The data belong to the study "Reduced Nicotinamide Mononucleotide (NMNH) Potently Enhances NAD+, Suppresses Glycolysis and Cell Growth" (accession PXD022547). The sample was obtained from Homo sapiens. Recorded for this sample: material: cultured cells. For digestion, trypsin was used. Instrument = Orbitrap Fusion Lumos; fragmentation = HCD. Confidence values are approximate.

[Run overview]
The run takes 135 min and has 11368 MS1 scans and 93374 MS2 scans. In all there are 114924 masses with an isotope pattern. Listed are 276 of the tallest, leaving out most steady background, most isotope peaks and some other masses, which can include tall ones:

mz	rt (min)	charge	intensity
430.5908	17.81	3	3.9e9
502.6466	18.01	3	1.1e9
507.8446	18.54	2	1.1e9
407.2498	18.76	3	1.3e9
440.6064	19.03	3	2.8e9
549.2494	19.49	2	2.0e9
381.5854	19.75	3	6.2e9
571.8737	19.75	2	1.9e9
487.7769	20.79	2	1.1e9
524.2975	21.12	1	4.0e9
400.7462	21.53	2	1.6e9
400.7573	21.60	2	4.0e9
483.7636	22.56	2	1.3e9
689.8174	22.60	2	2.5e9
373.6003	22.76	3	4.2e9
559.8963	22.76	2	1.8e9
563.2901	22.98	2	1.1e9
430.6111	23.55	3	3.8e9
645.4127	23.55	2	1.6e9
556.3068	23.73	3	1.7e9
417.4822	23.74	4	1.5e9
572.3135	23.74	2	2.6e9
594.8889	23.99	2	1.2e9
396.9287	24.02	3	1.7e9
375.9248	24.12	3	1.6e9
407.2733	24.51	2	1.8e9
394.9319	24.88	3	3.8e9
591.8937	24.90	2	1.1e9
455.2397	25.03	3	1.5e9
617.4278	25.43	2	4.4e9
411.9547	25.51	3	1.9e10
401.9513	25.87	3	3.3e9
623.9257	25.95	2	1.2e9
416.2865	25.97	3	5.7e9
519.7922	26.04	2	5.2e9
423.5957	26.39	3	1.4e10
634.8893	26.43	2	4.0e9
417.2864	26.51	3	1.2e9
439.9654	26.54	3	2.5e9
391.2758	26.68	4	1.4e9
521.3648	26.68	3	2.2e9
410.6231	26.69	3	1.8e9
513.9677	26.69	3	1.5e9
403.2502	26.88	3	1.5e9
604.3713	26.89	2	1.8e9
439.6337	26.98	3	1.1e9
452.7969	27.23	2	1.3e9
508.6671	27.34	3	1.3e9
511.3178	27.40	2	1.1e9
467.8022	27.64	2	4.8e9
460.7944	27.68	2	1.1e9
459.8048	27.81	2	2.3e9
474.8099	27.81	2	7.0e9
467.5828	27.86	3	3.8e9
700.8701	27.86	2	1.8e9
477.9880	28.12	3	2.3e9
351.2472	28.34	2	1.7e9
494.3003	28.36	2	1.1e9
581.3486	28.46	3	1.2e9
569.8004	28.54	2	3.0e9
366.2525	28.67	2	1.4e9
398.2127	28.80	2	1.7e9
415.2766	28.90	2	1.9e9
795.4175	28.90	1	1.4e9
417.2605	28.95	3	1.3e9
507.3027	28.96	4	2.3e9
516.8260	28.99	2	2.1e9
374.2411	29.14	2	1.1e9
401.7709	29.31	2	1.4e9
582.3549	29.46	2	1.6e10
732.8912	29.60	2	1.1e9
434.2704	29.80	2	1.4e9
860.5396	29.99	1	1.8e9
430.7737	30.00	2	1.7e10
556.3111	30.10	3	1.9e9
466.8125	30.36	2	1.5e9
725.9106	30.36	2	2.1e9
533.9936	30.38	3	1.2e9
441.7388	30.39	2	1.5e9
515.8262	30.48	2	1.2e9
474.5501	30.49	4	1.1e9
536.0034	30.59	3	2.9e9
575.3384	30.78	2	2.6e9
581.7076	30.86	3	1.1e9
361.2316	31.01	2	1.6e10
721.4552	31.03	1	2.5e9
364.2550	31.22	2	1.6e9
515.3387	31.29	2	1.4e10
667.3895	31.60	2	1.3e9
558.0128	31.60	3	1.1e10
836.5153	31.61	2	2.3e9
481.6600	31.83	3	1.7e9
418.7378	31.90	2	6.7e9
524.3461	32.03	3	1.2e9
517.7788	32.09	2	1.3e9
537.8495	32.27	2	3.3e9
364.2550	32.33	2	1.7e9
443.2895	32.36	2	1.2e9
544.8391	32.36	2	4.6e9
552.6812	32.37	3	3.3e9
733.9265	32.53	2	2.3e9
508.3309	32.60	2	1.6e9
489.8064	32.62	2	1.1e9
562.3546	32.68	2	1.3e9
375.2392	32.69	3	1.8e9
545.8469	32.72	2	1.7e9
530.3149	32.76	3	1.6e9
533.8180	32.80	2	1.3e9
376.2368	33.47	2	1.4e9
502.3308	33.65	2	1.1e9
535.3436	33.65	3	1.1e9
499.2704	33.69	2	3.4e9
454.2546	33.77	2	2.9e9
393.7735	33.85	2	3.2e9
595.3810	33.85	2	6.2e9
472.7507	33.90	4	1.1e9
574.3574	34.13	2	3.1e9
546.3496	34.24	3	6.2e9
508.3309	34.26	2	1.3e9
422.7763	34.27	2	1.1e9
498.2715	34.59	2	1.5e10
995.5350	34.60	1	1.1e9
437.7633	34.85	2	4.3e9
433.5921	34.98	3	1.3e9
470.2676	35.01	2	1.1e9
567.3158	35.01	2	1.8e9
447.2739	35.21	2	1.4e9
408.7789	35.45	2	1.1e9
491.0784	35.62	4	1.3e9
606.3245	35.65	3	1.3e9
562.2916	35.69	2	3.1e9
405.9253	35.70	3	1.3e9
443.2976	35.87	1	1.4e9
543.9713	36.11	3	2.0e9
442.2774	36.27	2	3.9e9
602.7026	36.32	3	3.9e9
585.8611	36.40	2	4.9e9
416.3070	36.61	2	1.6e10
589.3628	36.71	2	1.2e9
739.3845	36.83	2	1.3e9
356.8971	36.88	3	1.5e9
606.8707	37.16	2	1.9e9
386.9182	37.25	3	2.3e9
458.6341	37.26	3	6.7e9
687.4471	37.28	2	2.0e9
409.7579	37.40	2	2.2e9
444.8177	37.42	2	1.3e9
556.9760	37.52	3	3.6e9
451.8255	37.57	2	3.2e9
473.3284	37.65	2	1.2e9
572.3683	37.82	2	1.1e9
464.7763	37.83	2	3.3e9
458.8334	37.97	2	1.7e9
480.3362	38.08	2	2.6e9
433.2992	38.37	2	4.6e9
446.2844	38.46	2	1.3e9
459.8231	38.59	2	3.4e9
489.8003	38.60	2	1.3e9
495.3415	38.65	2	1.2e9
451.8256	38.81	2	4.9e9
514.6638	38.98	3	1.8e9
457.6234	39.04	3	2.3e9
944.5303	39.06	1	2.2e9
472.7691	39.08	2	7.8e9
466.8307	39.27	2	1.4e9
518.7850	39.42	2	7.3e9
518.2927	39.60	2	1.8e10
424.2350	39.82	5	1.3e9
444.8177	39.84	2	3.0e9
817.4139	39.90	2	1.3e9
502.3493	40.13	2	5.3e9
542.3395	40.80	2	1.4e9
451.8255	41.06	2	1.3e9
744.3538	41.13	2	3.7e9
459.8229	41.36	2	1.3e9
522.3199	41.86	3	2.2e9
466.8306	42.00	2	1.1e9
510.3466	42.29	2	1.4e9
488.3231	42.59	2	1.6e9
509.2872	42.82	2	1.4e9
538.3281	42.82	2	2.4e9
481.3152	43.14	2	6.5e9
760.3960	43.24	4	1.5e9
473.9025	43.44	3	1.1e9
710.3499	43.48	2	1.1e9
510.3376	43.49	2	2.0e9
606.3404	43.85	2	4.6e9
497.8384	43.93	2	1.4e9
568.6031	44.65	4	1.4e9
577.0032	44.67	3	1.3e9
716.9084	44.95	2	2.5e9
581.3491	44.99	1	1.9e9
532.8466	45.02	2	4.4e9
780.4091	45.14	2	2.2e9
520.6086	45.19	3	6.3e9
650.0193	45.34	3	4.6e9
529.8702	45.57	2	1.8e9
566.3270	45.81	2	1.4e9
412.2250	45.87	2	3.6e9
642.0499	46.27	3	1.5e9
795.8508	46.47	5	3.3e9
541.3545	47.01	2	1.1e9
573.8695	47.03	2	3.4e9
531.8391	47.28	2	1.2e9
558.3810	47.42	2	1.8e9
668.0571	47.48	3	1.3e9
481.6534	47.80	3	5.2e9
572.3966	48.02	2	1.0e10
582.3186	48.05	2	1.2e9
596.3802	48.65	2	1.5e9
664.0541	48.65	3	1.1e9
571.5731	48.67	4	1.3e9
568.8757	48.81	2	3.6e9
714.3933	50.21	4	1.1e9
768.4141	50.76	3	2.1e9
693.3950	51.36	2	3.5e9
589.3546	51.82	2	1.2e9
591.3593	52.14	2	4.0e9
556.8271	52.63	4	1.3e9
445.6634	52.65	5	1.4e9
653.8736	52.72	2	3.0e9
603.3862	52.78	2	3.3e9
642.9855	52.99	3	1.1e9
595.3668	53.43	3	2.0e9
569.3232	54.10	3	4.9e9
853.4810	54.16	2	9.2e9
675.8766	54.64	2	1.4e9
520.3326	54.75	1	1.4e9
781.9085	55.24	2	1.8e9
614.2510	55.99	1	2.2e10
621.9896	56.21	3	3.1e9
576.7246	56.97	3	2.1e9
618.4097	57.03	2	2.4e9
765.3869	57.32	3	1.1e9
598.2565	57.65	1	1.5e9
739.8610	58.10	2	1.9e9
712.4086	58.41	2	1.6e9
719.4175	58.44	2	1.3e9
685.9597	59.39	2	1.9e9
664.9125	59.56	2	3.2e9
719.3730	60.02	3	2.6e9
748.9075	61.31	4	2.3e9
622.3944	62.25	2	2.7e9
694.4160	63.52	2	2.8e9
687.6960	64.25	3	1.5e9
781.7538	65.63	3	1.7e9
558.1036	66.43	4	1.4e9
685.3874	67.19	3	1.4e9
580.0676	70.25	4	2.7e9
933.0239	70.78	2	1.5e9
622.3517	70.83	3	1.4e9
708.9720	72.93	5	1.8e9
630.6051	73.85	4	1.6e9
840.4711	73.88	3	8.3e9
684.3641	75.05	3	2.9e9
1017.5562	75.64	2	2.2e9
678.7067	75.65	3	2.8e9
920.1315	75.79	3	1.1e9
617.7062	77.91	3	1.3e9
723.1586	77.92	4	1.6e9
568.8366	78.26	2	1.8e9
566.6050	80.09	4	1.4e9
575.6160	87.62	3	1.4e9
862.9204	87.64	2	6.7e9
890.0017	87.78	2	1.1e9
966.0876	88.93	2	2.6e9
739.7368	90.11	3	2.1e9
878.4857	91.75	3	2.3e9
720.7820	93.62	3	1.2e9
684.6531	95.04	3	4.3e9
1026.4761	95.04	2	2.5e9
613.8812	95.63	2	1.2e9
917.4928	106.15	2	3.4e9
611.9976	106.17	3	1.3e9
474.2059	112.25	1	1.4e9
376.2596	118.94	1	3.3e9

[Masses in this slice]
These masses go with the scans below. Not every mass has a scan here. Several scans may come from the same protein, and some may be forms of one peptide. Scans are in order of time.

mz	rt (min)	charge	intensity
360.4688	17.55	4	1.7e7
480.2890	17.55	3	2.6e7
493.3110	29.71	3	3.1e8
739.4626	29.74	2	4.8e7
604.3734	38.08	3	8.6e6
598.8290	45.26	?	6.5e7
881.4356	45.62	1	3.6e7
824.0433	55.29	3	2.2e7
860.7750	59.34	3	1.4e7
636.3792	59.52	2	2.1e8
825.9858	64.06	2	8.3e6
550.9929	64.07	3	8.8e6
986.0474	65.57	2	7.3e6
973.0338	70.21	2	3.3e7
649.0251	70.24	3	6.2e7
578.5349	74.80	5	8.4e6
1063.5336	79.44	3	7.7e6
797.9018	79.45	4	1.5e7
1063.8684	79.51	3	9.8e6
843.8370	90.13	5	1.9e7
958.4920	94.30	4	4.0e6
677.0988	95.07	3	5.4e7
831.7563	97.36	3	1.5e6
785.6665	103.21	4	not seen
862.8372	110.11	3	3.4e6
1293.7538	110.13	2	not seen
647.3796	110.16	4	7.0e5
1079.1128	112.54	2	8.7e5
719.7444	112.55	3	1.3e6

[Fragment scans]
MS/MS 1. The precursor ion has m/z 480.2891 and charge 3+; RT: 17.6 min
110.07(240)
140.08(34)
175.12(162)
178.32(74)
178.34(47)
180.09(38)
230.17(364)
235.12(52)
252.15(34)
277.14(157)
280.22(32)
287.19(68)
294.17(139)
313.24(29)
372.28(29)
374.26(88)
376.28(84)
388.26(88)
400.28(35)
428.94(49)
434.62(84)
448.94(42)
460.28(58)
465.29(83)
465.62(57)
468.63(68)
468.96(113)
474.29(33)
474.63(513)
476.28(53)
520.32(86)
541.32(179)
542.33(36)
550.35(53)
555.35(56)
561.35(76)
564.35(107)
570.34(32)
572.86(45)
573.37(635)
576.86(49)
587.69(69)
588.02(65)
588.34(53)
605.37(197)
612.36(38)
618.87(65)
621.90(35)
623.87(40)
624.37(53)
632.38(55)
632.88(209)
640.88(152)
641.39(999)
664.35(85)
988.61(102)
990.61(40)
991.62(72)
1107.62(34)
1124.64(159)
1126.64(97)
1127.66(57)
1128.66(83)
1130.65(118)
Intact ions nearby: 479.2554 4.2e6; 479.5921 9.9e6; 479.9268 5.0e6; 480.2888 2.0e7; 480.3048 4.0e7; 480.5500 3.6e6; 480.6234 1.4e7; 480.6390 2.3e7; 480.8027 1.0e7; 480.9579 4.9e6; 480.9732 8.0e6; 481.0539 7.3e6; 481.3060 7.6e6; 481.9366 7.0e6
Rank 1: [TMT6plex]-K[TMT6plex]TSPGPTHR
Confidence: 0.95
Runners-up: n/a
Source protein: KN motif and ankyrin repeat domain-containing protein 1 (KANK1, Q14678)
Fragment annotation: [(175.12, "y1"), (664.35, "y6"), (388.26, "b3²⁺"), (465.29, "b5²⁺"), (564.35, "b7²⁺"), (632.88, "b8²⁺"), (294.17, "y2-H2O"), (623.87, "b8-H2O²⁺"), (624.37, "b8-NH3²⁺"), (110.07, "imm(H)"), (230.17, "whole tag")]

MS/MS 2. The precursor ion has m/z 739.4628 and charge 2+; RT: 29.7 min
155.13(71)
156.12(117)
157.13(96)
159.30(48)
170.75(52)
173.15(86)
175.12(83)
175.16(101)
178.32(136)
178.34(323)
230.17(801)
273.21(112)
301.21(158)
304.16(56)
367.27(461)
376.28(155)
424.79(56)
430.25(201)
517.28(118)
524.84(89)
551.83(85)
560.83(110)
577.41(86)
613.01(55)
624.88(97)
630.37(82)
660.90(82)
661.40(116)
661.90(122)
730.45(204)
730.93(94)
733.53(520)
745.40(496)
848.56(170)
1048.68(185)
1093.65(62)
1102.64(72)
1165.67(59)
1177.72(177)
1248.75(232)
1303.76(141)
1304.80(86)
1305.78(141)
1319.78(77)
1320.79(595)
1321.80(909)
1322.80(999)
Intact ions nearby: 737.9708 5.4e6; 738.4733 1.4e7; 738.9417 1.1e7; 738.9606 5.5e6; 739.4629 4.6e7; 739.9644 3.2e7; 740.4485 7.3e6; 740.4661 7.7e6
Rank 1: [TMT6plex]-AESIDK[TMT6plex]K[TMT6plex]
Confidence: 0.99
Runners-up: n/a
Source protein: Charged multivesicular body protein 5 (CHMP5, Q9NZZ3)
Fragment annotation: [(376.28, "y1"), (733.53, "y2"), (848.56, "y3"), (1048.68, "y5"), (524.84, "y5²⁺"), (1177.72, "y6"), (301.21, "b1"), (430.25, "b2"), (517.28, "b3"), (630.37, "b4"), (745.40, "b5"), (1102.64, "b6"), (551.83, "b6²⁺"), (273.21, "a1"), (730.45, "prec-H2O²⁺"), (230.17, "whole tag")]

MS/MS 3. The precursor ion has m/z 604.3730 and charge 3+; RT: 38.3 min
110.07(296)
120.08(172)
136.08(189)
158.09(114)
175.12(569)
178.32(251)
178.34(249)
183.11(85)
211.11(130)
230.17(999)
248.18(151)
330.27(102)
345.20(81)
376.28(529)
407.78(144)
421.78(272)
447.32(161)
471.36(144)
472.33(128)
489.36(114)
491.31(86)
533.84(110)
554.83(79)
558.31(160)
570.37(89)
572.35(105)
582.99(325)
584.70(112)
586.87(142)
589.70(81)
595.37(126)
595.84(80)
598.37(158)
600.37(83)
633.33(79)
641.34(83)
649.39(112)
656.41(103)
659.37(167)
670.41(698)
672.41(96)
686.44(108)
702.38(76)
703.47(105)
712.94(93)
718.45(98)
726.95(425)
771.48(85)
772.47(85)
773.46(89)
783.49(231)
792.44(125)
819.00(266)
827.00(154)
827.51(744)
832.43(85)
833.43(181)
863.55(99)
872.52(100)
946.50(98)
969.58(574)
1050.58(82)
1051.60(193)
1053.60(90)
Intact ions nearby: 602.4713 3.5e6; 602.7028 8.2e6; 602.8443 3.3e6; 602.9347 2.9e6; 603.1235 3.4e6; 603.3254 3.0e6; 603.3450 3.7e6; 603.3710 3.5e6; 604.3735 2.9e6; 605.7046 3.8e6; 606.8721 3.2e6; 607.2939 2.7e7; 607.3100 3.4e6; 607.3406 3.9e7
Rank 1: [TMT6plex]-KLSQRPTVAELLAR
Confidence: 0.90
Runners-up: K[TMT6plex]LSQRPTVAELLAR 0.10
Positional isomers that this scan does not fully resolve.
Source protein: Phosphatase and actin regulator 4 (PHACTR4, Q8IZ21)
Fragment annotation, taking the likeliest candidate: [(175.12, "y1"), (472.33, "y4"), (672.41, "y6"), (771.48, "y7"), (872.52, "y8"), (969.58, "y9"), (471.36, "b2"), (686.44, "b4"), (421.78, "b5²⁺"), (570.37, "b8²⁺"), (670.41, "b10²⁺"), (726.95, "b11²⁺"), (783.49, "b12²⁺"), (819.00, "b13²⁺"), (158.09, "y1-NH3"), (554.83, "y10-NH3²⁺"), (718.45, "b11-NH3²⁺"), (330.27, "a1"), (598.37, "prec-H2O³⁺"), (230.17, "whole tag")]

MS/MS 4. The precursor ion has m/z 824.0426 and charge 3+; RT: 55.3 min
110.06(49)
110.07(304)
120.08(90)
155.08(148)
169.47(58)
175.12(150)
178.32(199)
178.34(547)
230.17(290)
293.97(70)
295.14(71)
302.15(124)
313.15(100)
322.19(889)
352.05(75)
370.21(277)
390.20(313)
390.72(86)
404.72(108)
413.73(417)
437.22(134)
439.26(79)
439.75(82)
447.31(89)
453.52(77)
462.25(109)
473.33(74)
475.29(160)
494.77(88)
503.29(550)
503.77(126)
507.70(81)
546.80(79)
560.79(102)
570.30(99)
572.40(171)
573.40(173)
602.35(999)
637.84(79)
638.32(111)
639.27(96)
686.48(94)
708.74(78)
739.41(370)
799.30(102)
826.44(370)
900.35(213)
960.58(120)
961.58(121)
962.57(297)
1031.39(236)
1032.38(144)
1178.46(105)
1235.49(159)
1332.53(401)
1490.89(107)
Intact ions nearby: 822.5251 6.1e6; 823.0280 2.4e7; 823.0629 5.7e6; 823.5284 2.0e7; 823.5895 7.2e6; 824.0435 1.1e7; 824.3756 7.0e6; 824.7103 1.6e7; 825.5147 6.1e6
Rank 1: [TMT6plex]-C[Carbamidomethyl]IVHSPTNPGFMTC[Carbamidomethyl]SDDFR
Confidence: 0.99
Runners-up: n/a
Source protein: Cleavage stimulation factor subunit 1 (CSTF1, Q05048)
Fragment annotation: [(175.12, "y1"), (322.19, "y2"), (437.22, "y3"), (639.27, "y5"), (799.30, "y6"), (900.35, "y7"), (1031.39, "y8"), (1178.46, "y9"), (1235.49, "y10"), (1332.53, "y11"), (390.20, "b1"), (503.29, "b2"), (602.35, "b3"), (739.41, "b4"), (370.21, "b4²⁺"), (826.44, "b5"), (413.73, "b5²⁺"), (462.25, "b6²⁺"), (404.72, "b5-H2O²⁺"), (503.77, "b7-H2O²⁺"), (560.79, "b8-H2O²⁺"), (638.32, "b10-NH3²⁺"), (475.29, "a2"), (155.08, "internal-PG"), (295.14, "internal-PTN-H2O"), (302.15, "internal-PGF"), (313.15, "internal-PTN"), (110.07, "imm(H)"), (120.08, "imm(F)"), (230.17, "whole tag")]

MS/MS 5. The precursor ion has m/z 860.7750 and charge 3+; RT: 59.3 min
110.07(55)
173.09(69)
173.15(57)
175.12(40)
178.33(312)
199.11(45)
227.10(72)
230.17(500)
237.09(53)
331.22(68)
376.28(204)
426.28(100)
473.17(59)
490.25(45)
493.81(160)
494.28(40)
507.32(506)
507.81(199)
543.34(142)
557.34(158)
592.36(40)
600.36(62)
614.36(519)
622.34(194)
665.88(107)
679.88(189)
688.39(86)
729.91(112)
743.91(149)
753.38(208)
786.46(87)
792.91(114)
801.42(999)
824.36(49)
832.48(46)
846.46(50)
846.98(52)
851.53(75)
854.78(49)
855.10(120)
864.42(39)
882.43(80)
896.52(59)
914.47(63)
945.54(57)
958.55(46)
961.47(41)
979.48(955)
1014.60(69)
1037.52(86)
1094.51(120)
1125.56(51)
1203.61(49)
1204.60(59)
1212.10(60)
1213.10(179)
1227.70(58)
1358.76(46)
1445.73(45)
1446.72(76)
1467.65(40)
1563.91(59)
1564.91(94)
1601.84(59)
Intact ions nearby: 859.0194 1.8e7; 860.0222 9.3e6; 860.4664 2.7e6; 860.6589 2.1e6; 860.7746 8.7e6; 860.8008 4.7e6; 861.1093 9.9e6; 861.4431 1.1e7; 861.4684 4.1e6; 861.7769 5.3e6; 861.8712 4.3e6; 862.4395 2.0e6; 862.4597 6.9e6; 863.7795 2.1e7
Rank 1: [TMT6plex]-TYK[TMT6plex]YVNMQDPEMDMK[TMT6plex]
Confidence: 0.99
Runners-up: n/a
Source protein: NADH dehydrogenase [ubiquinone] iron-sulfur protein 8, mitochondrial (NDUFS8, O00217)
Fragment annotation: [(376.28, "y1"), (507.32, "y2"), (622.34, "y3"), (753.38, "y4"), (882.43, "y5"), (979.48, "y6"), (490.25, "y6²⁺"), (1094.51, "y7"), (1467.65, "y10"), (1125.56, "y14²⁺"), (331.22, "b1"), (494.28, "b2"), (851.53, "b3"), (426.28, "b3²⁺"), (1014.60, "b4"), (507.81, "b4²⁺"), (557.34, "b5²⁺"), (1227.70, "b6"), (614.36, "b6²⁺"), (1358.76, "b7"), (679.88, "b7²⁺"), (743.91, "b8²⁺"), (1601.84, "b9"), (801.42, "b9²⁺"), (914.47, "b11²⁺"), (1037.52, "b13²⁺"), (864.42, "y5-H2O"), (961.47, "y6-H2O"), (792.91, "b9-NH3²⁺"), (854.78, "prec-H2O³⁺"), (855.10, "prec-NH3³⁺"), (199.11, "internal-PE-CO"), (227.10, "internal-PE"), (473.17, "internal-DPEM"), (230.17, "whole tag")]

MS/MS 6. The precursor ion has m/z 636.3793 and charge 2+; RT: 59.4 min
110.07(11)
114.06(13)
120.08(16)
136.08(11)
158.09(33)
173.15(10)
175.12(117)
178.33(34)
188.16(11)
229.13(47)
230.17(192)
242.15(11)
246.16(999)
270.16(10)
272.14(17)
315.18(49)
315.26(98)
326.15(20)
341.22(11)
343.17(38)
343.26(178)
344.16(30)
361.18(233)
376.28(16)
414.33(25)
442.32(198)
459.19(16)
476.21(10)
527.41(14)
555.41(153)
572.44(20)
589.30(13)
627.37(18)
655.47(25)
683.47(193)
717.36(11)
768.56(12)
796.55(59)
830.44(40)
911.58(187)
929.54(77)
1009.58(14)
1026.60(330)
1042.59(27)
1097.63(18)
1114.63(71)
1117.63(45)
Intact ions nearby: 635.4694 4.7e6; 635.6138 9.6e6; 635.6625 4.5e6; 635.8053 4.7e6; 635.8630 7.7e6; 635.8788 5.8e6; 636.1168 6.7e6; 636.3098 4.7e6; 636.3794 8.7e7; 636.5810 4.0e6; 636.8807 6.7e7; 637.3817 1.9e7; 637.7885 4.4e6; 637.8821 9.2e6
Rank 1: [TMT6plex]-VILEINDAR
Confidence: 0.25
Runners-up: n/a
Fragment annotation: [(175.12, "y1"), (246.16, "y2"), (361.18, "y3"), (717.36, "y6"), (830.44, "y7"), (442.32, "b2"), (555.41, "b3"), (911.58, "b6"), (1026.60, "b7"), (158.09, "y1-NH3"), (229.13, "y2-NH3"), (343.17, "y3-H2O"), (344.16, "y3-NH3"), (1009.58, "b7-NH3"), (414.33, "a2"), (527.41, "a3"), (627.37, "prec-H2O²⁺"), (230.17, "whole tag")]

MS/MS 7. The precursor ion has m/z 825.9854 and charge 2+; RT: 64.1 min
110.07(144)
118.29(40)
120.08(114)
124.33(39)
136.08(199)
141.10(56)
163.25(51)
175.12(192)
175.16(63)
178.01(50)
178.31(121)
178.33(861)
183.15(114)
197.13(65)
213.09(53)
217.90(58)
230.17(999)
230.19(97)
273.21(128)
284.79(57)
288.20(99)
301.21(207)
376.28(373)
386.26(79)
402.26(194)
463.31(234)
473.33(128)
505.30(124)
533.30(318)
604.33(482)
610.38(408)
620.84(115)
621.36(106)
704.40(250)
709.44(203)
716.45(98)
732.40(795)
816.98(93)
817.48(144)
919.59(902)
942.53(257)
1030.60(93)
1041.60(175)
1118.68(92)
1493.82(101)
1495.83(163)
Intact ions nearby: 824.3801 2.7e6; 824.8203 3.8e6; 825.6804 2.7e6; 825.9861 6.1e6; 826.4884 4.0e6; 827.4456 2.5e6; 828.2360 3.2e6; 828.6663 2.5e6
Rank 1: [TMT6plex]-ATMAQPLVFSK[TMT6plex]
Confidence: 0.99
Runners-up: n/a
Source protein: KN motif and ankyrin repeat domain-containing protein 1 (KANK1, Q14678)
Fragment annotation: [(376.28, "y1"), (463.31, "y2"), (610.38, "y3"), (709.44, "y4"), (919.59, "y6"), (1118.68, "y8"), (301.21, "b1"), (402.26, "b2"), (533.30, "b3"), (604.33, "b4"), (732.40, "b5"), (942.53, "b7"), (1041.60, "b8"), (273.21, "a1"), (505.30, "a3"), (704.40, "a5"), (816.98, "prec-H2O²⁺"), (817.48, "prec-NH3²⁺"), (120.08, "imm(F)"), (230.17, "whole tag")]

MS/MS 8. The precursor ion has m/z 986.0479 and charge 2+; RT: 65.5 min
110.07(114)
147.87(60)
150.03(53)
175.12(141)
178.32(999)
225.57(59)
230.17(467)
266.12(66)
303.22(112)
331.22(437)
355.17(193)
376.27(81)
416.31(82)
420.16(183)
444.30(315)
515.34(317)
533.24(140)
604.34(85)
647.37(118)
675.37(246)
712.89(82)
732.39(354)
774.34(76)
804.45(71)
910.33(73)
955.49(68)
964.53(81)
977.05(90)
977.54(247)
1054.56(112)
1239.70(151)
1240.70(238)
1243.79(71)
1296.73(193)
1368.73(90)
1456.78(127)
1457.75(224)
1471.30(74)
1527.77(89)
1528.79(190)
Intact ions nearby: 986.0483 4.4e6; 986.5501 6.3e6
Rank 1: [TMT6plex]-TIAC[Carbamidomethyl]GPPQLTVGLTASR
Confidence: 0.99
Runners-up: n/a
Source protein: KN motif and ankyrin repeat domain-containing protein 1 (KANK1, Q14678)
Fragment annotation: [(175.12, "y1"), (604.34, "y6"), (804.45, "y8"), (1239.70, "y12"), (1296.73, "y13"), (331.22, "b1"), (444.30, "b2"), (515.34, "b3"), (675.37, "b4"), (732.39, "b5"), (1054.56, "b8"), (303.22, "a1"), (416.31, "a2"), (977.05, "prec-H2O²⁺"), (977.54, "prec-NH3²⁺"), (230.17, "whole tag")]

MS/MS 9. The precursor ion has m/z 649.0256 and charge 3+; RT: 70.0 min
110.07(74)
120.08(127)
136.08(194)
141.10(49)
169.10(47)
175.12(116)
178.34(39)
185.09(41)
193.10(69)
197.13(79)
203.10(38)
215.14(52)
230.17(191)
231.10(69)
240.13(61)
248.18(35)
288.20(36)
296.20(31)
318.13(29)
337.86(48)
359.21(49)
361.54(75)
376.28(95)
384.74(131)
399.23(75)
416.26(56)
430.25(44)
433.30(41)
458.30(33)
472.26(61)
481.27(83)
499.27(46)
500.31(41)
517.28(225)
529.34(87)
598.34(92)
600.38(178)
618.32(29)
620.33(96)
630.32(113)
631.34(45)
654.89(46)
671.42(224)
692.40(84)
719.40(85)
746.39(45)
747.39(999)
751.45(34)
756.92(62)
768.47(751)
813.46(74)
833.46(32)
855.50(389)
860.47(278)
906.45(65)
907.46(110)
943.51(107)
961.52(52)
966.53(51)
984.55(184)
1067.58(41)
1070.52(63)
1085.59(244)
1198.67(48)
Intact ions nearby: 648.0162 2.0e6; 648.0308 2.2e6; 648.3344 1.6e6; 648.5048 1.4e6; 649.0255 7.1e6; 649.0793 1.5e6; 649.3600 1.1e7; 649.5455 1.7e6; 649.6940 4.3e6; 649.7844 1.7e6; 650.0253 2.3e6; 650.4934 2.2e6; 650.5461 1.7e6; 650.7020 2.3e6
Rank 1: [TMT6plex]-EASMVITESPAALQLR
Confidence: 0.99
Runners-up: n/a
Source protein: Stomatin (STOM, P27105)
Fragment annotation: [(175.12, "y1"), (288.20, "y2"), (416.26, "y3"), (529.34, "y4"), (600.38, "y5"), (671.42, "y6"), (768.47, "y7"), (384.74, "y7²⁺"), (855.50, "y8"), (984.55, "y9"), (1085.59, "y10"), (1198.67, "y11"), (359.21, "b1"), (430.25, "b2"), (517.28, "b3"), (747.39, "b5"), (860.47, "b6"), (961.52, "b7"), (399.23, "y3-NH3"), (751.45, "y7-NH3"), (966.53, "y9-H2O"), (1067.58, "y10-H2O"), (499.27, "b3-H2O"), (943.51, "b7-H2O"), (719.40, "a5"), (141.10, "internal-PA-CO"), (169.10, "internal-PA"), (185.09, "internal-SP"), (197.13, "internal-IT-H2O"), (203.10, "internal-TE-CO"), (215.14, "internal-IT"), (231.10, "internal-TE"), (240.13, "internal-PAA"), (318.13, "internal-TES"), (230.17, "whole tag")]

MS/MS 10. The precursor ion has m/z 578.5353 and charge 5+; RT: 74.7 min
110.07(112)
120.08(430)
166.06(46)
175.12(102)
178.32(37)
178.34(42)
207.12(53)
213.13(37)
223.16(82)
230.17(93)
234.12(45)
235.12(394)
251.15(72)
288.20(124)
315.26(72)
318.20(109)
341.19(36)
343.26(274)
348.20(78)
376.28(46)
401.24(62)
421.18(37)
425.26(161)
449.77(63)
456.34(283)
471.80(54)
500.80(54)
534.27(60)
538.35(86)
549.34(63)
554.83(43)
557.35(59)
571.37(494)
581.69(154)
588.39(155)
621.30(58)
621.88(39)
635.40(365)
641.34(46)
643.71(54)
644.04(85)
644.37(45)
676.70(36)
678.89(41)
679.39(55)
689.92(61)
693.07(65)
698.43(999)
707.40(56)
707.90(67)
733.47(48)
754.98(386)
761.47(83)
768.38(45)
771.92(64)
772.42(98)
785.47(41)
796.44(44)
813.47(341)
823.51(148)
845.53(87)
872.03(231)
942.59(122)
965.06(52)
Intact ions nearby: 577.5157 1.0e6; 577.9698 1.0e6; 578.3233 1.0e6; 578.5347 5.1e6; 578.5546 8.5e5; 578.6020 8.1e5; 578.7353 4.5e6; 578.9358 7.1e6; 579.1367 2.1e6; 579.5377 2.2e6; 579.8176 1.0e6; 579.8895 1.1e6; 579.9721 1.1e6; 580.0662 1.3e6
Rank 1: [TMT6plex]-ILDQNFGEPHIPSRLPPLPLHIR
Confidence: 0.99
Runners-up: n/a
Source protein: Phosphatase and actin regulator 4 (PHACTR4, Q8IZ21)
Fragment annotation: [(175.12, "y1"), (288.20, "y2"), (425.26, "y3"), (213.13, "y3²⁺"), (538.35, "y4"), (635.40, "y5"), (318.20, "y5²⁺"), (845.53, "y7"), (942.59, "y8"), (471.80, "y8²⁺"), (698.43, "y12²⁺"), (754.98, "y13²⁺"), (823.51, "y14²⁺"), (549.34, "y14³⁺"), (872.03, "y15²⁺"), (581.69, "y15³⁺"), (965.06, "y17²⁺"), (643.71, "y17³⁺"), (343.26, "b1"), (456.34, "b2"), (571.37, "b3"), (813.47, "b5"), (689.92, "y12-NH3²⁺"), (796.44, "b5-NH3"), (315.26, "a1"), (785.47, "a5"), (207.12, "internal-PH-CO"), (223.16, "internal-HI-CO"), (235.12, "internal-PH"), (251.15, "internal-HI"), (341.19, "internal-PSR"), (348.20, "internal-PHI"), (421.18, "internal-GEPH"), (110.07, "imm(H)"), (120.08, "imm(F)"), (230.17, "whole tag"), (644.04, "y17³⁺+i")]

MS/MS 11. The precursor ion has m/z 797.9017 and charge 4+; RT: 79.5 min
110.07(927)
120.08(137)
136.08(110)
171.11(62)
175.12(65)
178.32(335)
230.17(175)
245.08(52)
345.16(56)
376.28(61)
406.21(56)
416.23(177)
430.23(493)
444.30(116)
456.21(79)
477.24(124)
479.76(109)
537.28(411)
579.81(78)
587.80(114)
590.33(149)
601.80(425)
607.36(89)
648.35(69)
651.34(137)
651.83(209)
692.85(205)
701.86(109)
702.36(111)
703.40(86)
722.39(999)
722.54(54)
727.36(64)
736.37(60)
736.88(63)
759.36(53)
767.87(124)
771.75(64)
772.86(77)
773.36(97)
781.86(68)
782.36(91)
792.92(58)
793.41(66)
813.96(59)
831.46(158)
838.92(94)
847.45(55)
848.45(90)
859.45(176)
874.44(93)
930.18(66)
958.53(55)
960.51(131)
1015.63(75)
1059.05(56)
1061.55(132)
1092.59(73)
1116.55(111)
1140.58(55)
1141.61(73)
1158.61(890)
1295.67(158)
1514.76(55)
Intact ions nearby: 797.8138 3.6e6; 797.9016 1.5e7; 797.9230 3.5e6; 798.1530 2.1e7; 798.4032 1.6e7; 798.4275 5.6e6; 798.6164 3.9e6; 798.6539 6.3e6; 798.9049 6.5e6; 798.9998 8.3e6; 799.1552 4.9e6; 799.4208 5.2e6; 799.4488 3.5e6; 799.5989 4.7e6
Rank 1: [TMT6plex]-TLYDHVDEVTC[Carbamidomethyl]LAFHPTEQILASGSR
Confidence: 0.99
Runners-up: n/a
Source protein: Cleavage stimulation factor subunit 1 (CSTF1, Q05048)
Fragment annotation: [(175.12, "y1"), (406.21, "y4"), (477.24, "y5"), (590.33, "y6"), (703.40, "y7"), (831.46, "y8"), (416.23, "y8²⁺"), (960.51, "y9"), (1061.55, "y10"), (1158.61, "y11"), (579.81, "y11²⁺"), (1295.67, "y12"), (648.35, "y12²⁺"), (444.30, "b2"), (607.36, "b3"), (722.39, "b4"), (859.45, "b5"), (430.23, "b5²⁺"), (958.53, "b6"), (479.76, "b6²⁺"), (537.28, "b7²⁺"), (601.80, "b8²⁺"), (651.34, "b9²⁺"), (701.86, "b10²⁺"), (781.86, "b11²⁺"), (692.85, "b10-H2O²⁺"), (772.86, "b11-H2O²⁺"), (793.41, "prec-H2O⁴⁺"), (245.08, "internal-DE"), (345.16, "internal-C[Carbamidomethyl]LA"), (456.21, "internal-PTEQ"), (110.07, "imm(H)"), (120.08, "imm(F)"), (136.08, "imm(Y)"), (230.17, "whole tag"), (651.83, "b9²⁺+i"), (702.36, "b10²⁺+i"), (773.36, "b11-H2O²⁺+i"), (782.36, "b11²⁺+i")]

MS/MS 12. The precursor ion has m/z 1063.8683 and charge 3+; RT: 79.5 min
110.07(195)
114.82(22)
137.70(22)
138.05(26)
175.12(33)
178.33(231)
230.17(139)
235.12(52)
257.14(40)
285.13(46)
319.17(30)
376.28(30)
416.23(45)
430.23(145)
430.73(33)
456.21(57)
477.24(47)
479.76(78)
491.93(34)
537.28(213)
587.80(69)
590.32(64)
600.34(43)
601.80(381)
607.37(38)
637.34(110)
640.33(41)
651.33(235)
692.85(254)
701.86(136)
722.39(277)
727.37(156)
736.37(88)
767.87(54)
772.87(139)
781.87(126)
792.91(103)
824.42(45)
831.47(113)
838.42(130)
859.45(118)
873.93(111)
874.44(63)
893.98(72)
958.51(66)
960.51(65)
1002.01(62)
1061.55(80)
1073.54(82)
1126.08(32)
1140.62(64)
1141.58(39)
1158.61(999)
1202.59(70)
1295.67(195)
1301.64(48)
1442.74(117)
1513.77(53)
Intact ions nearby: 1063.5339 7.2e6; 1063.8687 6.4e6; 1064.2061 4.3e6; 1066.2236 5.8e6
Rank 1: [TMT6plex]-TLYDHVDEVTC[Carbamidomethyl]LAFHPTEQILASGSR at M+1
Confidence: 0.99
Runners-up: n/a
Source protein: Cleavage stimulation factor subunit 1 (CSTF1, Q05048)
Fragment annotation: [(175.12, "y1"), (319.17, "y3"), (477.24, "y5"), (590.32, "y6"), (831.47, "y8"), (416.23, "y8²⁺"), (960.51, "y9"), (1061.55, "y10"), (1158.61, "y11"), (1295.67, "y12"), (1442.74, "y13"), (1513.77, "y14"), (607.37, "b3"), (722.39, "b4"), (859.45, "b5"), (430.23, "b5²⁺"), (958.51, "b6"), (479.76, "b6²⁺"), (1073.54, "b7"), (537.28, "b7²⁺"), (1202.59, "b8"), (601.80, "b8²⁺"), (1301.64, "b9"), (651.33, "b9²⁺"), (701.86, "b10²⁺"), (781.87, "b11²⁺"), (838.42, "b12²⁺"), (873.93, "b13²⁺"), (1141.58, "y11-NH3"), (692.85, "b10-H2O²⁺"), (772.87, "b11-H2O²⁺"), (235.12, "internal-HP"), (257.14, "internal-FH-CO"), (285.13, "internal-FH"), (456.21, "internal-PTEQ"), (110.07, "imm(H)"), (230.17, "whole tag")]

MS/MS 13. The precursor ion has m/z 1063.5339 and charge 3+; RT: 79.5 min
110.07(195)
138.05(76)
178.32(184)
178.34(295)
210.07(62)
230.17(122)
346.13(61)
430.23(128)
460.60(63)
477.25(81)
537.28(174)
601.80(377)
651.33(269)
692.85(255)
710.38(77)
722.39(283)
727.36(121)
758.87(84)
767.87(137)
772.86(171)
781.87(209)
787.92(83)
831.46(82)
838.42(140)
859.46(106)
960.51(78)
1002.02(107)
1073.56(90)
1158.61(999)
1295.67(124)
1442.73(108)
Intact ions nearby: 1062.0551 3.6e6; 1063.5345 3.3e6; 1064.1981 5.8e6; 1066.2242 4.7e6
The same neutral mass as scan 11, at another charge and at about the same time. Recurring here: scan 11's b8²⁺, b9²⁺, b11²⁺, y5, y8, y9, y11 and y12.
Rank 1: [TMT6plex]-TLYDHVDEVTC[Carbamidomethyl]LAFHPTEQILASGSR
Confidence: 0.99
Runners-up: n/a
Source protein: Cleavage stimulation factor subunit 1 (CSTF1, Q05048)
Fragment annotation: [(477.25, "y5"), (831.46, "y8"), (960.51, "y9"), (1158.61, "y11"), (1295.67, "y12"), (1442.73, "y13"), (722.39, "b4"), (859.46, "b5"), (430.23, "b5²⁺"), (1073.56, "b7"), (537.28, "b7²⁺"), (601.80, "b8²⁺"), (651.33, "b9²⁺"), (781.87, "b11²⁺"), (838.42, "b12²⁺"), (692.85, "b10-H2O²⁺"), (772.86, "b11-H2O²⁺"), (110.07, "imm(H)"), (230.17, "whole tag")]

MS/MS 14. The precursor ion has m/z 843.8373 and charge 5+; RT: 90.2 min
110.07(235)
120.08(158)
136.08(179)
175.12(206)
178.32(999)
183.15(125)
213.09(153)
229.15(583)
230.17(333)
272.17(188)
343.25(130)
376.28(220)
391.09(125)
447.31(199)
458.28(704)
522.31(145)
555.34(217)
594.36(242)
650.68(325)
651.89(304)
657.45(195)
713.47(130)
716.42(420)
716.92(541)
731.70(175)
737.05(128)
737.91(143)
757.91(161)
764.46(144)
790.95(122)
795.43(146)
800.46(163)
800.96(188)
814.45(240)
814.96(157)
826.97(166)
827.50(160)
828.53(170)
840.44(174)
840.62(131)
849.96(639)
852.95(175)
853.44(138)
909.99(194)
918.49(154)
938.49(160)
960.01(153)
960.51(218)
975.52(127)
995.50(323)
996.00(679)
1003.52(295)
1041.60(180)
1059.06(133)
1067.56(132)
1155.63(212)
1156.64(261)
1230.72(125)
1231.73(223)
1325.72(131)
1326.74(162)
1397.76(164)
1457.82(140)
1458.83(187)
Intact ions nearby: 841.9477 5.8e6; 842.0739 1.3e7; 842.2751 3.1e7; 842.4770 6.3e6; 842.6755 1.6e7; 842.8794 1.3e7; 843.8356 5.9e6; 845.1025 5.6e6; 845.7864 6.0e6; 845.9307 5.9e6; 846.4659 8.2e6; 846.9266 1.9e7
Rank 1: [TMT6plex]-NLSQILSDREEIAHNMQSTLDDATDAWGIK[TMT6plex]VER at M+1
Confidence: 0.90
Runners-up: n/a
Source protein: Stomatin (STOM, P27105)
Fragment annotation: [(175.12, "y1"), (594.36, "y8²⁺"), (737.91, "y11²⁺"), (795.43, "y12²⁺"), (852.95, "y13²⁺"), (960.01, "y15²⁺"), (1003.52, "y16²⁺"), (1067.56, "y17²⁺"), (757.91, "b11²⁺"), (814.45, "b12²⁺"), (849.96, "b13²⁺"), (918.49, "b14²⁺"), (975.52, "b15²⁺"), (650.68, "b15³⁺"), (737.05, "b17³⁺"), (1457.82, "y11-NH3"), (1059.06, "y17-NH3²⁺"), (909.99, "b14-NH3²⁺"), (110.07, "imm(H)"), (230.17, "whole tag"), (960.51, "y15²⁺+i"), (1458.83, "y11-NH3+i")]

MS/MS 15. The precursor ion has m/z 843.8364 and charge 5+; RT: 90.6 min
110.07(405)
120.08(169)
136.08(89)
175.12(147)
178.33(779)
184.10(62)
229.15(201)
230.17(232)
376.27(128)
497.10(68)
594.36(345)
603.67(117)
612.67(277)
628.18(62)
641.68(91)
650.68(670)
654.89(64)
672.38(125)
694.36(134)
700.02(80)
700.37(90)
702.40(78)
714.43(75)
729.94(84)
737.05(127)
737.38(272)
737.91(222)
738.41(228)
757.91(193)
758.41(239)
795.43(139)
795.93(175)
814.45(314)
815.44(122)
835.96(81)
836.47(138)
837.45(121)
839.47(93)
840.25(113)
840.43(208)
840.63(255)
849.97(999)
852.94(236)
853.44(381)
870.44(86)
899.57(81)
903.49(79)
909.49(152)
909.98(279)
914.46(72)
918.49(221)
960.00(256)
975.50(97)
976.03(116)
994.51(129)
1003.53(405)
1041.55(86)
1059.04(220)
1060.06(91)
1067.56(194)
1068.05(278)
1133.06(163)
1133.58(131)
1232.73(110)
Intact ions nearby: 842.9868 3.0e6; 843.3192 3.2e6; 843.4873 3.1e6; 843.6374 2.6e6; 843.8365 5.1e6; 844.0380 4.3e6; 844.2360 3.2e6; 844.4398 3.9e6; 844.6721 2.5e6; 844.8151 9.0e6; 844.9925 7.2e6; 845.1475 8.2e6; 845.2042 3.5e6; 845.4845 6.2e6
Rank 1: [TMT6plex]-NLSQILSDREEIAHNMQSTLDDATDAWGIK[TMT6plex]VER at M+1
Confidence: 0.98
Runners-up: n/a
Source protein: Stomatin (STOM, P27105)
Fragment annotation: [(175.12, "y1"), (594.36, "y8²⁺"), (702.40, "y10²⁺"), (737.91, "y11²⁺"), (795.43, "y12²⁺"), (852.94, "y13²⁺"), (909.49, "y14²⁺"), (960.00, "y15²⁺"), (1003.53, "y16²⁺"), (1067.56, "y17²⁺"), (1133.06, "y18²⁺"), (672.38, "b4"), (757.91, "b11²⁺"), (814.45, "b12²⁺"), (849.97, "b13²⁺"), (918.49, "b14²⁺"), (612.67, "b14³⁺"), (975.50, "b15²⁺"), (650.68, "b15³⁺"), (694.36, "b16³⁺"), (737.05, "b17³⁺"), (837.45, "b20³⁺"), (994.51, "y16-H2O²⁺"), (1059.04, "y17-NH3²⁺"), (909.98, "b14-NH3²⁺"), (110.07, "imm(H)"), (230.17, "whole tag"), (737.38, "b17³⁺+i"), (738.41, "y11²⁺+i"), (758.41, "b11²⁺+i"), (795.93, "y12²⁺+i"), (853.44, "y13²⁺+i")]

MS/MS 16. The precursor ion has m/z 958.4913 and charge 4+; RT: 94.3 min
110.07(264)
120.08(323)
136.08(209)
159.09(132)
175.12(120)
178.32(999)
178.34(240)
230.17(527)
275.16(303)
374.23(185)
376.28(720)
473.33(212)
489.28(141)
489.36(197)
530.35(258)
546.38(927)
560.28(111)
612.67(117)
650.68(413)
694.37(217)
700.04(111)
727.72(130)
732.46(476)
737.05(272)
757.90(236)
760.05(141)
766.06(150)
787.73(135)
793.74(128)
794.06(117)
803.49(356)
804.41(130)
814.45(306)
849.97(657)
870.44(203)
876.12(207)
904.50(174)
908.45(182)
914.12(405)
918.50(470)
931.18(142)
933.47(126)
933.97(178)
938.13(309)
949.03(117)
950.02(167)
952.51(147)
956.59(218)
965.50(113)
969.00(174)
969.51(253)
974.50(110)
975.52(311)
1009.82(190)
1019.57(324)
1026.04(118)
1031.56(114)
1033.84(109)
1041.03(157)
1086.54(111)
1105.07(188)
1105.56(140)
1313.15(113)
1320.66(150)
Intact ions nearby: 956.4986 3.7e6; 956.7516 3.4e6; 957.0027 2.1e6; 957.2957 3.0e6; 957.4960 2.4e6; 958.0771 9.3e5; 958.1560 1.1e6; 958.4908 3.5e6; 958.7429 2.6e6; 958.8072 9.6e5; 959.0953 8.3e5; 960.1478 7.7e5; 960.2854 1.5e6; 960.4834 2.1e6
Rank 1: [TMT6plex]-NLSQILSDREEIAHNMQSTLDDATDAWGIK[TMT6plex] at M+1
Confidence: 0.99
Runners-up: n/a
Source protein: Stomatin (STOM, P27105)
Fragment annotation: [(376.28, "y1"), (489.36, "y2"), (546.38, "y3"), (732.46, "y4"), (803.49, "y5"), (1019.57, "y7"), (1320.66, "y10"), (757.90, "b11²⁺"), (814.45, "b12²⁺"), (849.97, "b13²⁺"), (918.50, "b14²⁺"), (612.67, "b14³⁺"), (975.52, "b15²⁺"), (650.68, "b15³⁺"), (1041.03, "b16²⁺"), (694.37, "b16³⁺"), (1105.07, "b17²⁺"), (737.05, "b17³⁺"), (766.06, "b18³⁺"), (1313.15, "b21²⁺"), (914.12, "b22³⁺"), (1009.82, "b25³⁺"), (110.07, "imm(H)"), (159.09, "imm(W)"), (230.17, "whole tag")]

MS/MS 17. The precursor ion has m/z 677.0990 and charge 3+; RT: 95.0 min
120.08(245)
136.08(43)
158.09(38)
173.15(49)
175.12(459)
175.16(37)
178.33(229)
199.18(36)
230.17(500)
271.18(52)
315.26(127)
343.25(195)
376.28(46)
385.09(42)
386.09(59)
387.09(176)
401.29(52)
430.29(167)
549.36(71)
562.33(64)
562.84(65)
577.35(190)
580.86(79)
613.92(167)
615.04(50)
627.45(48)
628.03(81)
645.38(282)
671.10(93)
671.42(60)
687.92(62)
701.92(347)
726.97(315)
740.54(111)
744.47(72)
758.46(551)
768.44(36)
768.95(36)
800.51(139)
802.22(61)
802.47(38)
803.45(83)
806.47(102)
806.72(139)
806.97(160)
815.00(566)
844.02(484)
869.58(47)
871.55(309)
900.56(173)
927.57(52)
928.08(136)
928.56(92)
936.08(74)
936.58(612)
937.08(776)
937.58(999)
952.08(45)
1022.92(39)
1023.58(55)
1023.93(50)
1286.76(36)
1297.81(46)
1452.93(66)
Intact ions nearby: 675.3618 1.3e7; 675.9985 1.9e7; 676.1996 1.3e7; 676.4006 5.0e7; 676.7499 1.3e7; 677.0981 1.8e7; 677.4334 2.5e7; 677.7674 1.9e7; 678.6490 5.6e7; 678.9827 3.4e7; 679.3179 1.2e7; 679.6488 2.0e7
Rank 1: [TMT6plex]-ISFPEK[TMT6plex]ELLLLIR
Confidence: 0.99
Runners-up: n/a
Source protein: DDB1- and CUL4-associated factor 1 (DCAF1, Q9Y4B6)
Fragment annotation: [(175.12, "y1"), (401.29, "y3"), (627.45, "y5"), (740.54, "y6"), (869.58, "y7"), (613.92, "y8²⁺"), (1452.93, "y10"), (726.97, "y10²⁺"), (800.51, "y11²⁺"), (844.02, "y12²⁺"), (343.25, "b1"), (430.29, "b2"), (577.35, "b3"), (803.45, "b5"), (580.86, "b6²⁺"), (645.38, "b7²⁺"), (701.92, "b8²⁺"), (758.46, "b9²⁺"), (815.00, "b10²⁺"), (871.55, "b11²⁺"), (158.09, "y1-NH3"), (271.18, "y2-NH3"), (315.26, "a1"), (549.36, "a3"), (671.10, "prec-H2O³⁺"), (120.08, "imm(F)"), (230.17, "whole tag")]

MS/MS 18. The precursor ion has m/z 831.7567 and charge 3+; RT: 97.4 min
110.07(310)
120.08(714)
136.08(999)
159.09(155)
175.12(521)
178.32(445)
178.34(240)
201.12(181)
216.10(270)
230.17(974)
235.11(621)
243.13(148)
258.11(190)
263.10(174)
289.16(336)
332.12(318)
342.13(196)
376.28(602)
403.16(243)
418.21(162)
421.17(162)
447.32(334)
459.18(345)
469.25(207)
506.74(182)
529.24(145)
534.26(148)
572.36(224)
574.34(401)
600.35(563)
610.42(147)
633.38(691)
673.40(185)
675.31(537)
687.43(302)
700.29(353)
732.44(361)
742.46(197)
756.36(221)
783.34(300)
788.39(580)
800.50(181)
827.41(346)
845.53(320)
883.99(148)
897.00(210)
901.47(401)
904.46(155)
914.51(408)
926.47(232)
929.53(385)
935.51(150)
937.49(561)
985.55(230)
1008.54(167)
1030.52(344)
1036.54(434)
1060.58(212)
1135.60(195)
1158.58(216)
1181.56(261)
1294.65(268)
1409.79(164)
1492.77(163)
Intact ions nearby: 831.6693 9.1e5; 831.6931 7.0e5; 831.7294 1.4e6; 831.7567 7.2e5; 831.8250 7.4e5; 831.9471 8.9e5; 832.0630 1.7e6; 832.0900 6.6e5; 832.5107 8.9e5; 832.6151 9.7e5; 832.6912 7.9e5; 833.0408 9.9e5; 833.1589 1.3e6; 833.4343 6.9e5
Rank 1: none found

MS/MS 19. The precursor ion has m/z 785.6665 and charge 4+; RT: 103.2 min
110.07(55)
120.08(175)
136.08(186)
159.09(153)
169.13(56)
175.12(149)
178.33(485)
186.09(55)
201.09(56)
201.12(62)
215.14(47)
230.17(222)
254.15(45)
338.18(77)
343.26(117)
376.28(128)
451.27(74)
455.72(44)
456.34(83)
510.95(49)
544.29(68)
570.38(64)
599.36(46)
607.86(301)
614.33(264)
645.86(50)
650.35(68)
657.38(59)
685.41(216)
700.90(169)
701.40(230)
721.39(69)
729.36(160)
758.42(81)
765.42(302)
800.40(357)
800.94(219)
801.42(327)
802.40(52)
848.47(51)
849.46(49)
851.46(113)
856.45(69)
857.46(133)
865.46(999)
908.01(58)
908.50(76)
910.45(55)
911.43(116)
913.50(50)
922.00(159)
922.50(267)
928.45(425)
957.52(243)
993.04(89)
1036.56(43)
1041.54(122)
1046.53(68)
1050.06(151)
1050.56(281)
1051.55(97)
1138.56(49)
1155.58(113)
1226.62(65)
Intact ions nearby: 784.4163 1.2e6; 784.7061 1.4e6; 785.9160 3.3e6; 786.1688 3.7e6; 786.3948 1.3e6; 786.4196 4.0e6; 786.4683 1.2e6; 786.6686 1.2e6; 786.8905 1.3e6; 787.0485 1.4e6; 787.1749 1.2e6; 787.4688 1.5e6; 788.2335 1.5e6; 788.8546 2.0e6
Rank 1: [TMT6plex]-LLNN[Deamidated]GDK[TMT6plex]WEAEIAANIQADYLYR
Confidence: 0.98
Runners-up: n/a
Source protein: NADH dehydrogenase [ubiquinone] iron-sulfur protein 8, mitochondrial (NDUFS8, O00217)
Fragment annotation: [(175.12, "y1"), (338.18, "y2"), (451.27, "y3"), (614.33, "y4"), (729.36, "y5"), (800.40, "y6"), (928.45, "y7"), (1041.54, "y8"), (1155.58, "y9"), (1226.62, "y10"), (343.26, "b1"), (456.34, "b2"), (570.38, "b3"), (685.41, "b4"), (857.46, "b6"), (607.86, "b7²⁺"), (700.90, "b8²⁺"), (765.42, "b9²⁺"), (800.94, "b10²⁺"), (865.46, "b11²⁺"), (922.00, "b12²⁺"), (957.52, "b13²⁺"), (993.04, "b14²⁺"), (1050.06, "b15²⁺"), (910.45, "y7-H2O"), (911.43, "y7-NH3"), (455.72, "y7-H2O²⁺"), (1138.56, "y9-NH3"), (856.45, "b11-H2O²⁺"), (913.50, "b12-NH3²⁺"), (186.09, "internal-AN"), (201.09, "internal-EA"), (136.08, "imm(Y)"), (159.09, "imm(W)"), (230.17, "whole tag"), (701.40, "b8²⁺+i"), (922.50, "b12²⁺+i"), (1050.56, "b15²⁺+i")]

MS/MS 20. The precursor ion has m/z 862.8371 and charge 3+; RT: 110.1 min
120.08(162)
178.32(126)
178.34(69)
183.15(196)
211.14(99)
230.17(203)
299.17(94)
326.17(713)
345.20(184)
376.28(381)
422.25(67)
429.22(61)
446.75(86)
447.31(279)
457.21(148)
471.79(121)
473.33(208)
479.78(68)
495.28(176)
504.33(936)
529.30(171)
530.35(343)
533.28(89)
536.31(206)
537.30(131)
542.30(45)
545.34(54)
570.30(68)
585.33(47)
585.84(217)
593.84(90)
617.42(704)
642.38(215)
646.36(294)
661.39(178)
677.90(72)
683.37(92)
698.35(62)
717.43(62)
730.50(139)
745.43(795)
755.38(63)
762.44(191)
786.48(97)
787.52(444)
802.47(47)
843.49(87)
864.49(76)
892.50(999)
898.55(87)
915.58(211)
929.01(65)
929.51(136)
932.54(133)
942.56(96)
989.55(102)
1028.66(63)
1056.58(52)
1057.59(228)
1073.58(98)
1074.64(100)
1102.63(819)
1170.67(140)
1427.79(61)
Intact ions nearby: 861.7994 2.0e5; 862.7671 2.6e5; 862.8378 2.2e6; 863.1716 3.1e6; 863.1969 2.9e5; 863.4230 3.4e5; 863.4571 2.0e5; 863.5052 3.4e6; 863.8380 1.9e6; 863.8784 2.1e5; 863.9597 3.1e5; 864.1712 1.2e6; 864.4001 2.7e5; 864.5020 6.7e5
Rank 1: [TMT6plex]-N[Deamidated]STIVFPLPIDMLQGIIGAK[TMT6plex]
Confidence: 0.99
Runners-up: n/a
Source protein: Stomatin (STOM, P27105)
Fragment annotation: [(376.28, "y1"), (447.31, "y2"), (504.33, "y3"), (617.42, "y4"), (730.50, "y5"), (787.52, "y6"), (915.58, "y7"), (1028.66, "y8"), (345.20, "b1"), (533.28, "b3"), (646.36, "b4"), (745.43, "b5"), (892.50, "b6"), (989.55, "b7"), (1102.63, "b8"), (1427.79, "b11"), (898.55, "y7-NH3"), (717.43, "a5"), (1074.64, "a8"), (183.15, "internal-PL-CO"), (211.14, "internal-PL"), (299.17, "internal-LQG"), (326.17, "internal-PID"), (457.21, "internal-PIDM"), (536.31, "internal-PLPID"), (570.30, "internal-PIDML"), (698.35, "internal-PIDMLQ"), (120.08, "imm(F)"), (230.17, "whole tag")]

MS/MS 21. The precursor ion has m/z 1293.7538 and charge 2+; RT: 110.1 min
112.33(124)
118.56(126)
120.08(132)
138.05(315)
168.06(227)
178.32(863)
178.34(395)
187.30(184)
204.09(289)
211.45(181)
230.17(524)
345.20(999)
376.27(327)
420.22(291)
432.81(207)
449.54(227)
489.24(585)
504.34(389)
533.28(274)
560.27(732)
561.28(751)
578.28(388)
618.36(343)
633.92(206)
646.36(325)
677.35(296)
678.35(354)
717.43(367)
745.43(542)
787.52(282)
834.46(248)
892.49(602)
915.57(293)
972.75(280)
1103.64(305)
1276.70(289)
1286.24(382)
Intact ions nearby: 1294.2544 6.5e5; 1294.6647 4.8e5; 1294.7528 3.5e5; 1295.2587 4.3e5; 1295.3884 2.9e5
The same neutral mass as scan 20, at another charge and at about the same time. Recurring here: that scan's b3, b4, b5, b6, y1, y3, y6 and y7.
Rank 1: [TMT6plex]-N[Deamidated]STIVFPLPIDMLQGIIGAK[TMT6plex]
Confidence: 0.90
Runners-up: n/a
Source protein: Stomatin (STOM, P27105)
Fragment annotation: [(376.27, "y1"), (504.34, "y3"), (787.52, "y6"), (915.57, "y7"), (345.20, "b1"), (533.28, "b3"), (646.36, "b4"), (745.43, "b5"), (892.49, "b6"), (618.36, "a4"), (717.43, "a5"), (120.08, "imm(F)"), (230.17, "whole tag")]

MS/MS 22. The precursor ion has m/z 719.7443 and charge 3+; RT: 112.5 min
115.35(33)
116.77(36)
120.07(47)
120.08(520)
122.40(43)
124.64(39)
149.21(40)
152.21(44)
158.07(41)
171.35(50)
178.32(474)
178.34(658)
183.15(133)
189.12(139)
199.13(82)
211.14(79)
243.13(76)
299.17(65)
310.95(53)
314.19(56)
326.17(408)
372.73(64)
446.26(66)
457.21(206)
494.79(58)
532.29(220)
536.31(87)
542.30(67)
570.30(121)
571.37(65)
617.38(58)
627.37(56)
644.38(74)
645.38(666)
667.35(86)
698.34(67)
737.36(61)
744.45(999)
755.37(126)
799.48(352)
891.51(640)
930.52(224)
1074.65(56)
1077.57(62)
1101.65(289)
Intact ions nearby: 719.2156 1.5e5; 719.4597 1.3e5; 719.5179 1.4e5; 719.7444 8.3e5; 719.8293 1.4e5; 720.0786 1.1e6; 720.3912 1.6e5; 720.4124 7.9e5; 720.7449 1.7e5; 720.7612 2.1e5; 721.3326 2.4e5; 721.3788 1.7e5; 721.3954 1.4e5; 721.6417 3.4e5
Rank 1: [TMT6plex]-NSTIVFPLPIDMLQGIIG
Confidence: 0.90
Runners-up: n/a
Source protein: Stomatin (STOM, P27105)
Fragment annotation: [(189.12, "y2"), (532.29, "b3"), (645.38, "b4"), (744.45, "b5"), (891.51, "b6"), (1101.65, "b8"), (627.37, "b4-H2O"), (617.38, "a4"), (183.15, "internal-PL-CO"), (211.14, "internal-PL"), (299.17, "internal-LQG"), (326.17, "internal-PID"), (457.21, "internal-PIDM"), (536.31, "internal-PLPID"), (667.35, "internal-PLPIDM"), (120.08, "imm(F)")]

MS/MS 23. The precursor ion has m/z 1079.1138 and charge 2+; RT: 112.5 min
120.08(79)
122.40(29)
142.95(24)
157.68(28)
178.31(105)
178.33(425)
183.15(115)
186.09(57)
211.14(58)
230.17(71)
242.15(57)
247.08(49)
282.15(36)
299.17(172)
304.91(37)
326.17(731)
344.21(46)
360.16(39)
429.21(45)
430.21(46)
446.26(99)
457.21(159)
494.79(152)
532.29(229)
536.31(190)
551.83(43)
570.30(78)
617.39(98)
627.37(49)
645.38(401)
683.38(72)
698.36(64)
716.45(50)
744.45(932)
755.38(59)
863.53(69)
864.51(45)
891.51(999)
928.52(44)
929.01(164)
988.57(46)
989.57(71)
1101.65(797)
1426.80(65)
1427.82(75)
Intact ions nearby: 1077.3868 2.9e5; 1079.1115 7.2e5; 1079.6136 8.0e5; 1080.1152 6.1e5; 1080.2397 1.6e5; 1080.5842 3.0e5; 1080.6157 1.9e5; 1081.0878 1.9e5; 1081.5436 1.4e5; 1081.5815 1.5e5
Same neutral mass as scan 22, in a different charge state and at about the same time. Recurring here: scan 22's b3, b4, b5, b6 and b8.
Rank 1: [TMT6plex]-NSTIVFPLPIDMLQGIIG
Confidence: 0.90
Runners-up: n/a
Source protein: Stomatin (STOM, P27105)
Fragment annotation: [(344.21, "b1"), (532.29, "b3"), (645.38, "b4"), (744.45, "b5"), (891.51, "b6"), (988.57, "b7"), (1101.65, "b8"), (627.37, "b4-H2O"), (716.45, "a5"), (183.15, "internal-PL-CO"), (186.09, "internal-QG"), (211.14, "internal-PL"), (242.15, "internal-LQ"), (247.08, "internal-DM"), (299.17, "internal-LQG"), (326.17, "internal-PID"), (360.16, "internal-IDM"), (430.21, "internal-MLQG"), (457.21, "internal-PIDM"), (536.31, "internal-PLPID"), (570.30, "internal-PIDML"), (698.36, "internal-PIDMLQ"), (120.08, "imm(F)"), (230.17, "whole tag")]

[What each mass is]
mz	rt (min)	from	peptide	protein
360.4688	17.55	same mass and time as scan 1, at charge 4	[TMT6plex]-K[TMT6plex]TSPGPTHR	KANK1
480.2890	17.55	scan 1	[TMT6plex]-K[TMT6plex]TSPGPTHR	KANK1
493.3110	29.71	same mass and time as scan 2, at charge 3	[TMT6plex]-AESIDK[TMT6plex]K[TMT6plex]	CHMP5
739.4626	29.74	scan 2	[TMT6plex]-AESIDK[TMT6plex]K[TMT6plex]	CHMP5
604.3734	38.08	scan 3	[TMT6plex]-KLSQRPTVAELLAR (site uncertain)	PHACTR4
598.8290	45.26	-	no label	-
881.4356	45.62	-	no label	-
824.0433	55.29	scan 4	[TMT6plex]-C[Carbamidomethyl]IVHSPTNPGFMTC[Carbamidomethyl]SDDFR	CSTF1
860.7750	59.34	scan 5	[TMT6plex]-TYK[TMT6plex]YVNMQDPEMDMK[TMT6plex]	NDUFS8
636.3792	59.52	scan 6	[TMT6plex]-VILEINDAR (only a guess)	-
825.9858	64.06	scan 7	[TMT6plex]-ATMAQPLVFSK[TMT6plex]	KANK1
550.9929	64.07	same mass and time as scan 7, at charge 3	[TMT6plex]-ATMAQPLVFSK[TMT6plex]	KANK1
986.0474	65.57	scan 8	[TMT6plex]-TIAC[Carbamidomethyl]GPPQLTVGLTASR	KANK1
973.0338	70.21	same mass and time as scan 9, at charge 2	[TMT6plex]-EASMVITESPAALQLR	STOM
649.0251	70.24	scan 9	[TMT6plex]-EASMVITESPAALQLR	STOM
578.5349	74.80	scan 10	[TMT6plex]-ILDQNFGEPHIPSRLPPLPLHIR	PHACTR4
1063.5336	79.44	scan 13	[TMT6plex]-TLYDHVDEVTC[Carbamidomethyl]LAFHPTEQILASGSR	CSTF1
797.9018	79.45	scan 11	[TMT6plex]-TLYDHVDEVTC[Carbamidomethyl]LAFHPTEQILASGSR	CSTF1
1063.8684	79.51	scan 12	[TMT6plex]-TLYDHVDEVTC[Carbamidomethyl]LAFHPTEQILASGSR at M+1	CSTF1
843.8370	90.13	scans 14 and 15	[TMT6plex]-NLSQILSDREEIAHNMQSTLDDATDAWGIK[TMT6plex]VER at M+1	STOM
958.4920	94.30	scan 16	[TMT6plex]-NLSQILSDREEIAHNMQSTLDDATDAWGIK[TMT6plex] at M+1	STOM
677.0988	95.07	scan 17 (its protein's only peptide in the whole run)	[TMT6plex]-ISFPEK[TMT6plex]ELLLLIR	DCAF1 (rests on one peptide)
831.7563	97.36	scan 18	no label	-
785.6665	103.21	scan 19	[TMT6plex]-LLNN[Deamidated]GDK[TMT6plex]WEAEIAANIQADYLYR	NDUFS8
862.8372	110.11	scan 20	[TMT6plex]-N[Deamidated]STIVFPLPIDMLQGIIGAK[TMT6plex]	STOM
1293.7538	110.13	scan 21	[TMT6plex]-N[Deamidated]STIVFPLPIDMLQGIIGAK[TMT6plex]	STOM
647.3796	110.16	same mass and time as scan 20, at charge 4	[TMT6plex]-N[Deamidated]STIVFPLPIDMLQGIIGAK[TMT6plex]	STOM
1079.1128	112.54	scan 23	[TMT6plex]-NSTIVFPLPIDMLQGIIG	STOM
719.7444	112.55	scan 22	[TMT6plex]-NSTIVFPLPIDMLQGIIG	STOM

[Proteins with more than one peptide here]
- Scans 1, 7 and 8: 3 peptides of KN motif and ankyrin repeat domain-containing protein 1 (KANK1, Q14678). These scans cover residues 504-514, 778-794 and 1340-1348 of its 1352 residues.
- Scans 3 and 10: 2 peptides of Phosphatase and actin regulator 4 (PHACTR4, Q8IZ21). These scans cover residues 398-420 and 626-639 of its 702 residues.
- Scans 4, 11, 12 and 13: 2 peptides of Cleavage stimulation factor subunit 1 (CSTF1, Q05048). These scans cover residues 168-193 and 402-420 of its 431 residues.
- Scans 5 and 19: 2 peptides of NADH dehydrogenase [ubiquinone] iron-sulfur protein 8, mitochondrial (NDUFS8, O00217). These scans cover residues 35-49 and 188-210 of its 210 residues.
- Scans 9, 14, 15, 16, 20, 21, 22 and 23: 5 peptides of Stomatin (STOM, P27105). These scans cover residues 159-191, 236-251 and 264-283 of its 288 residues.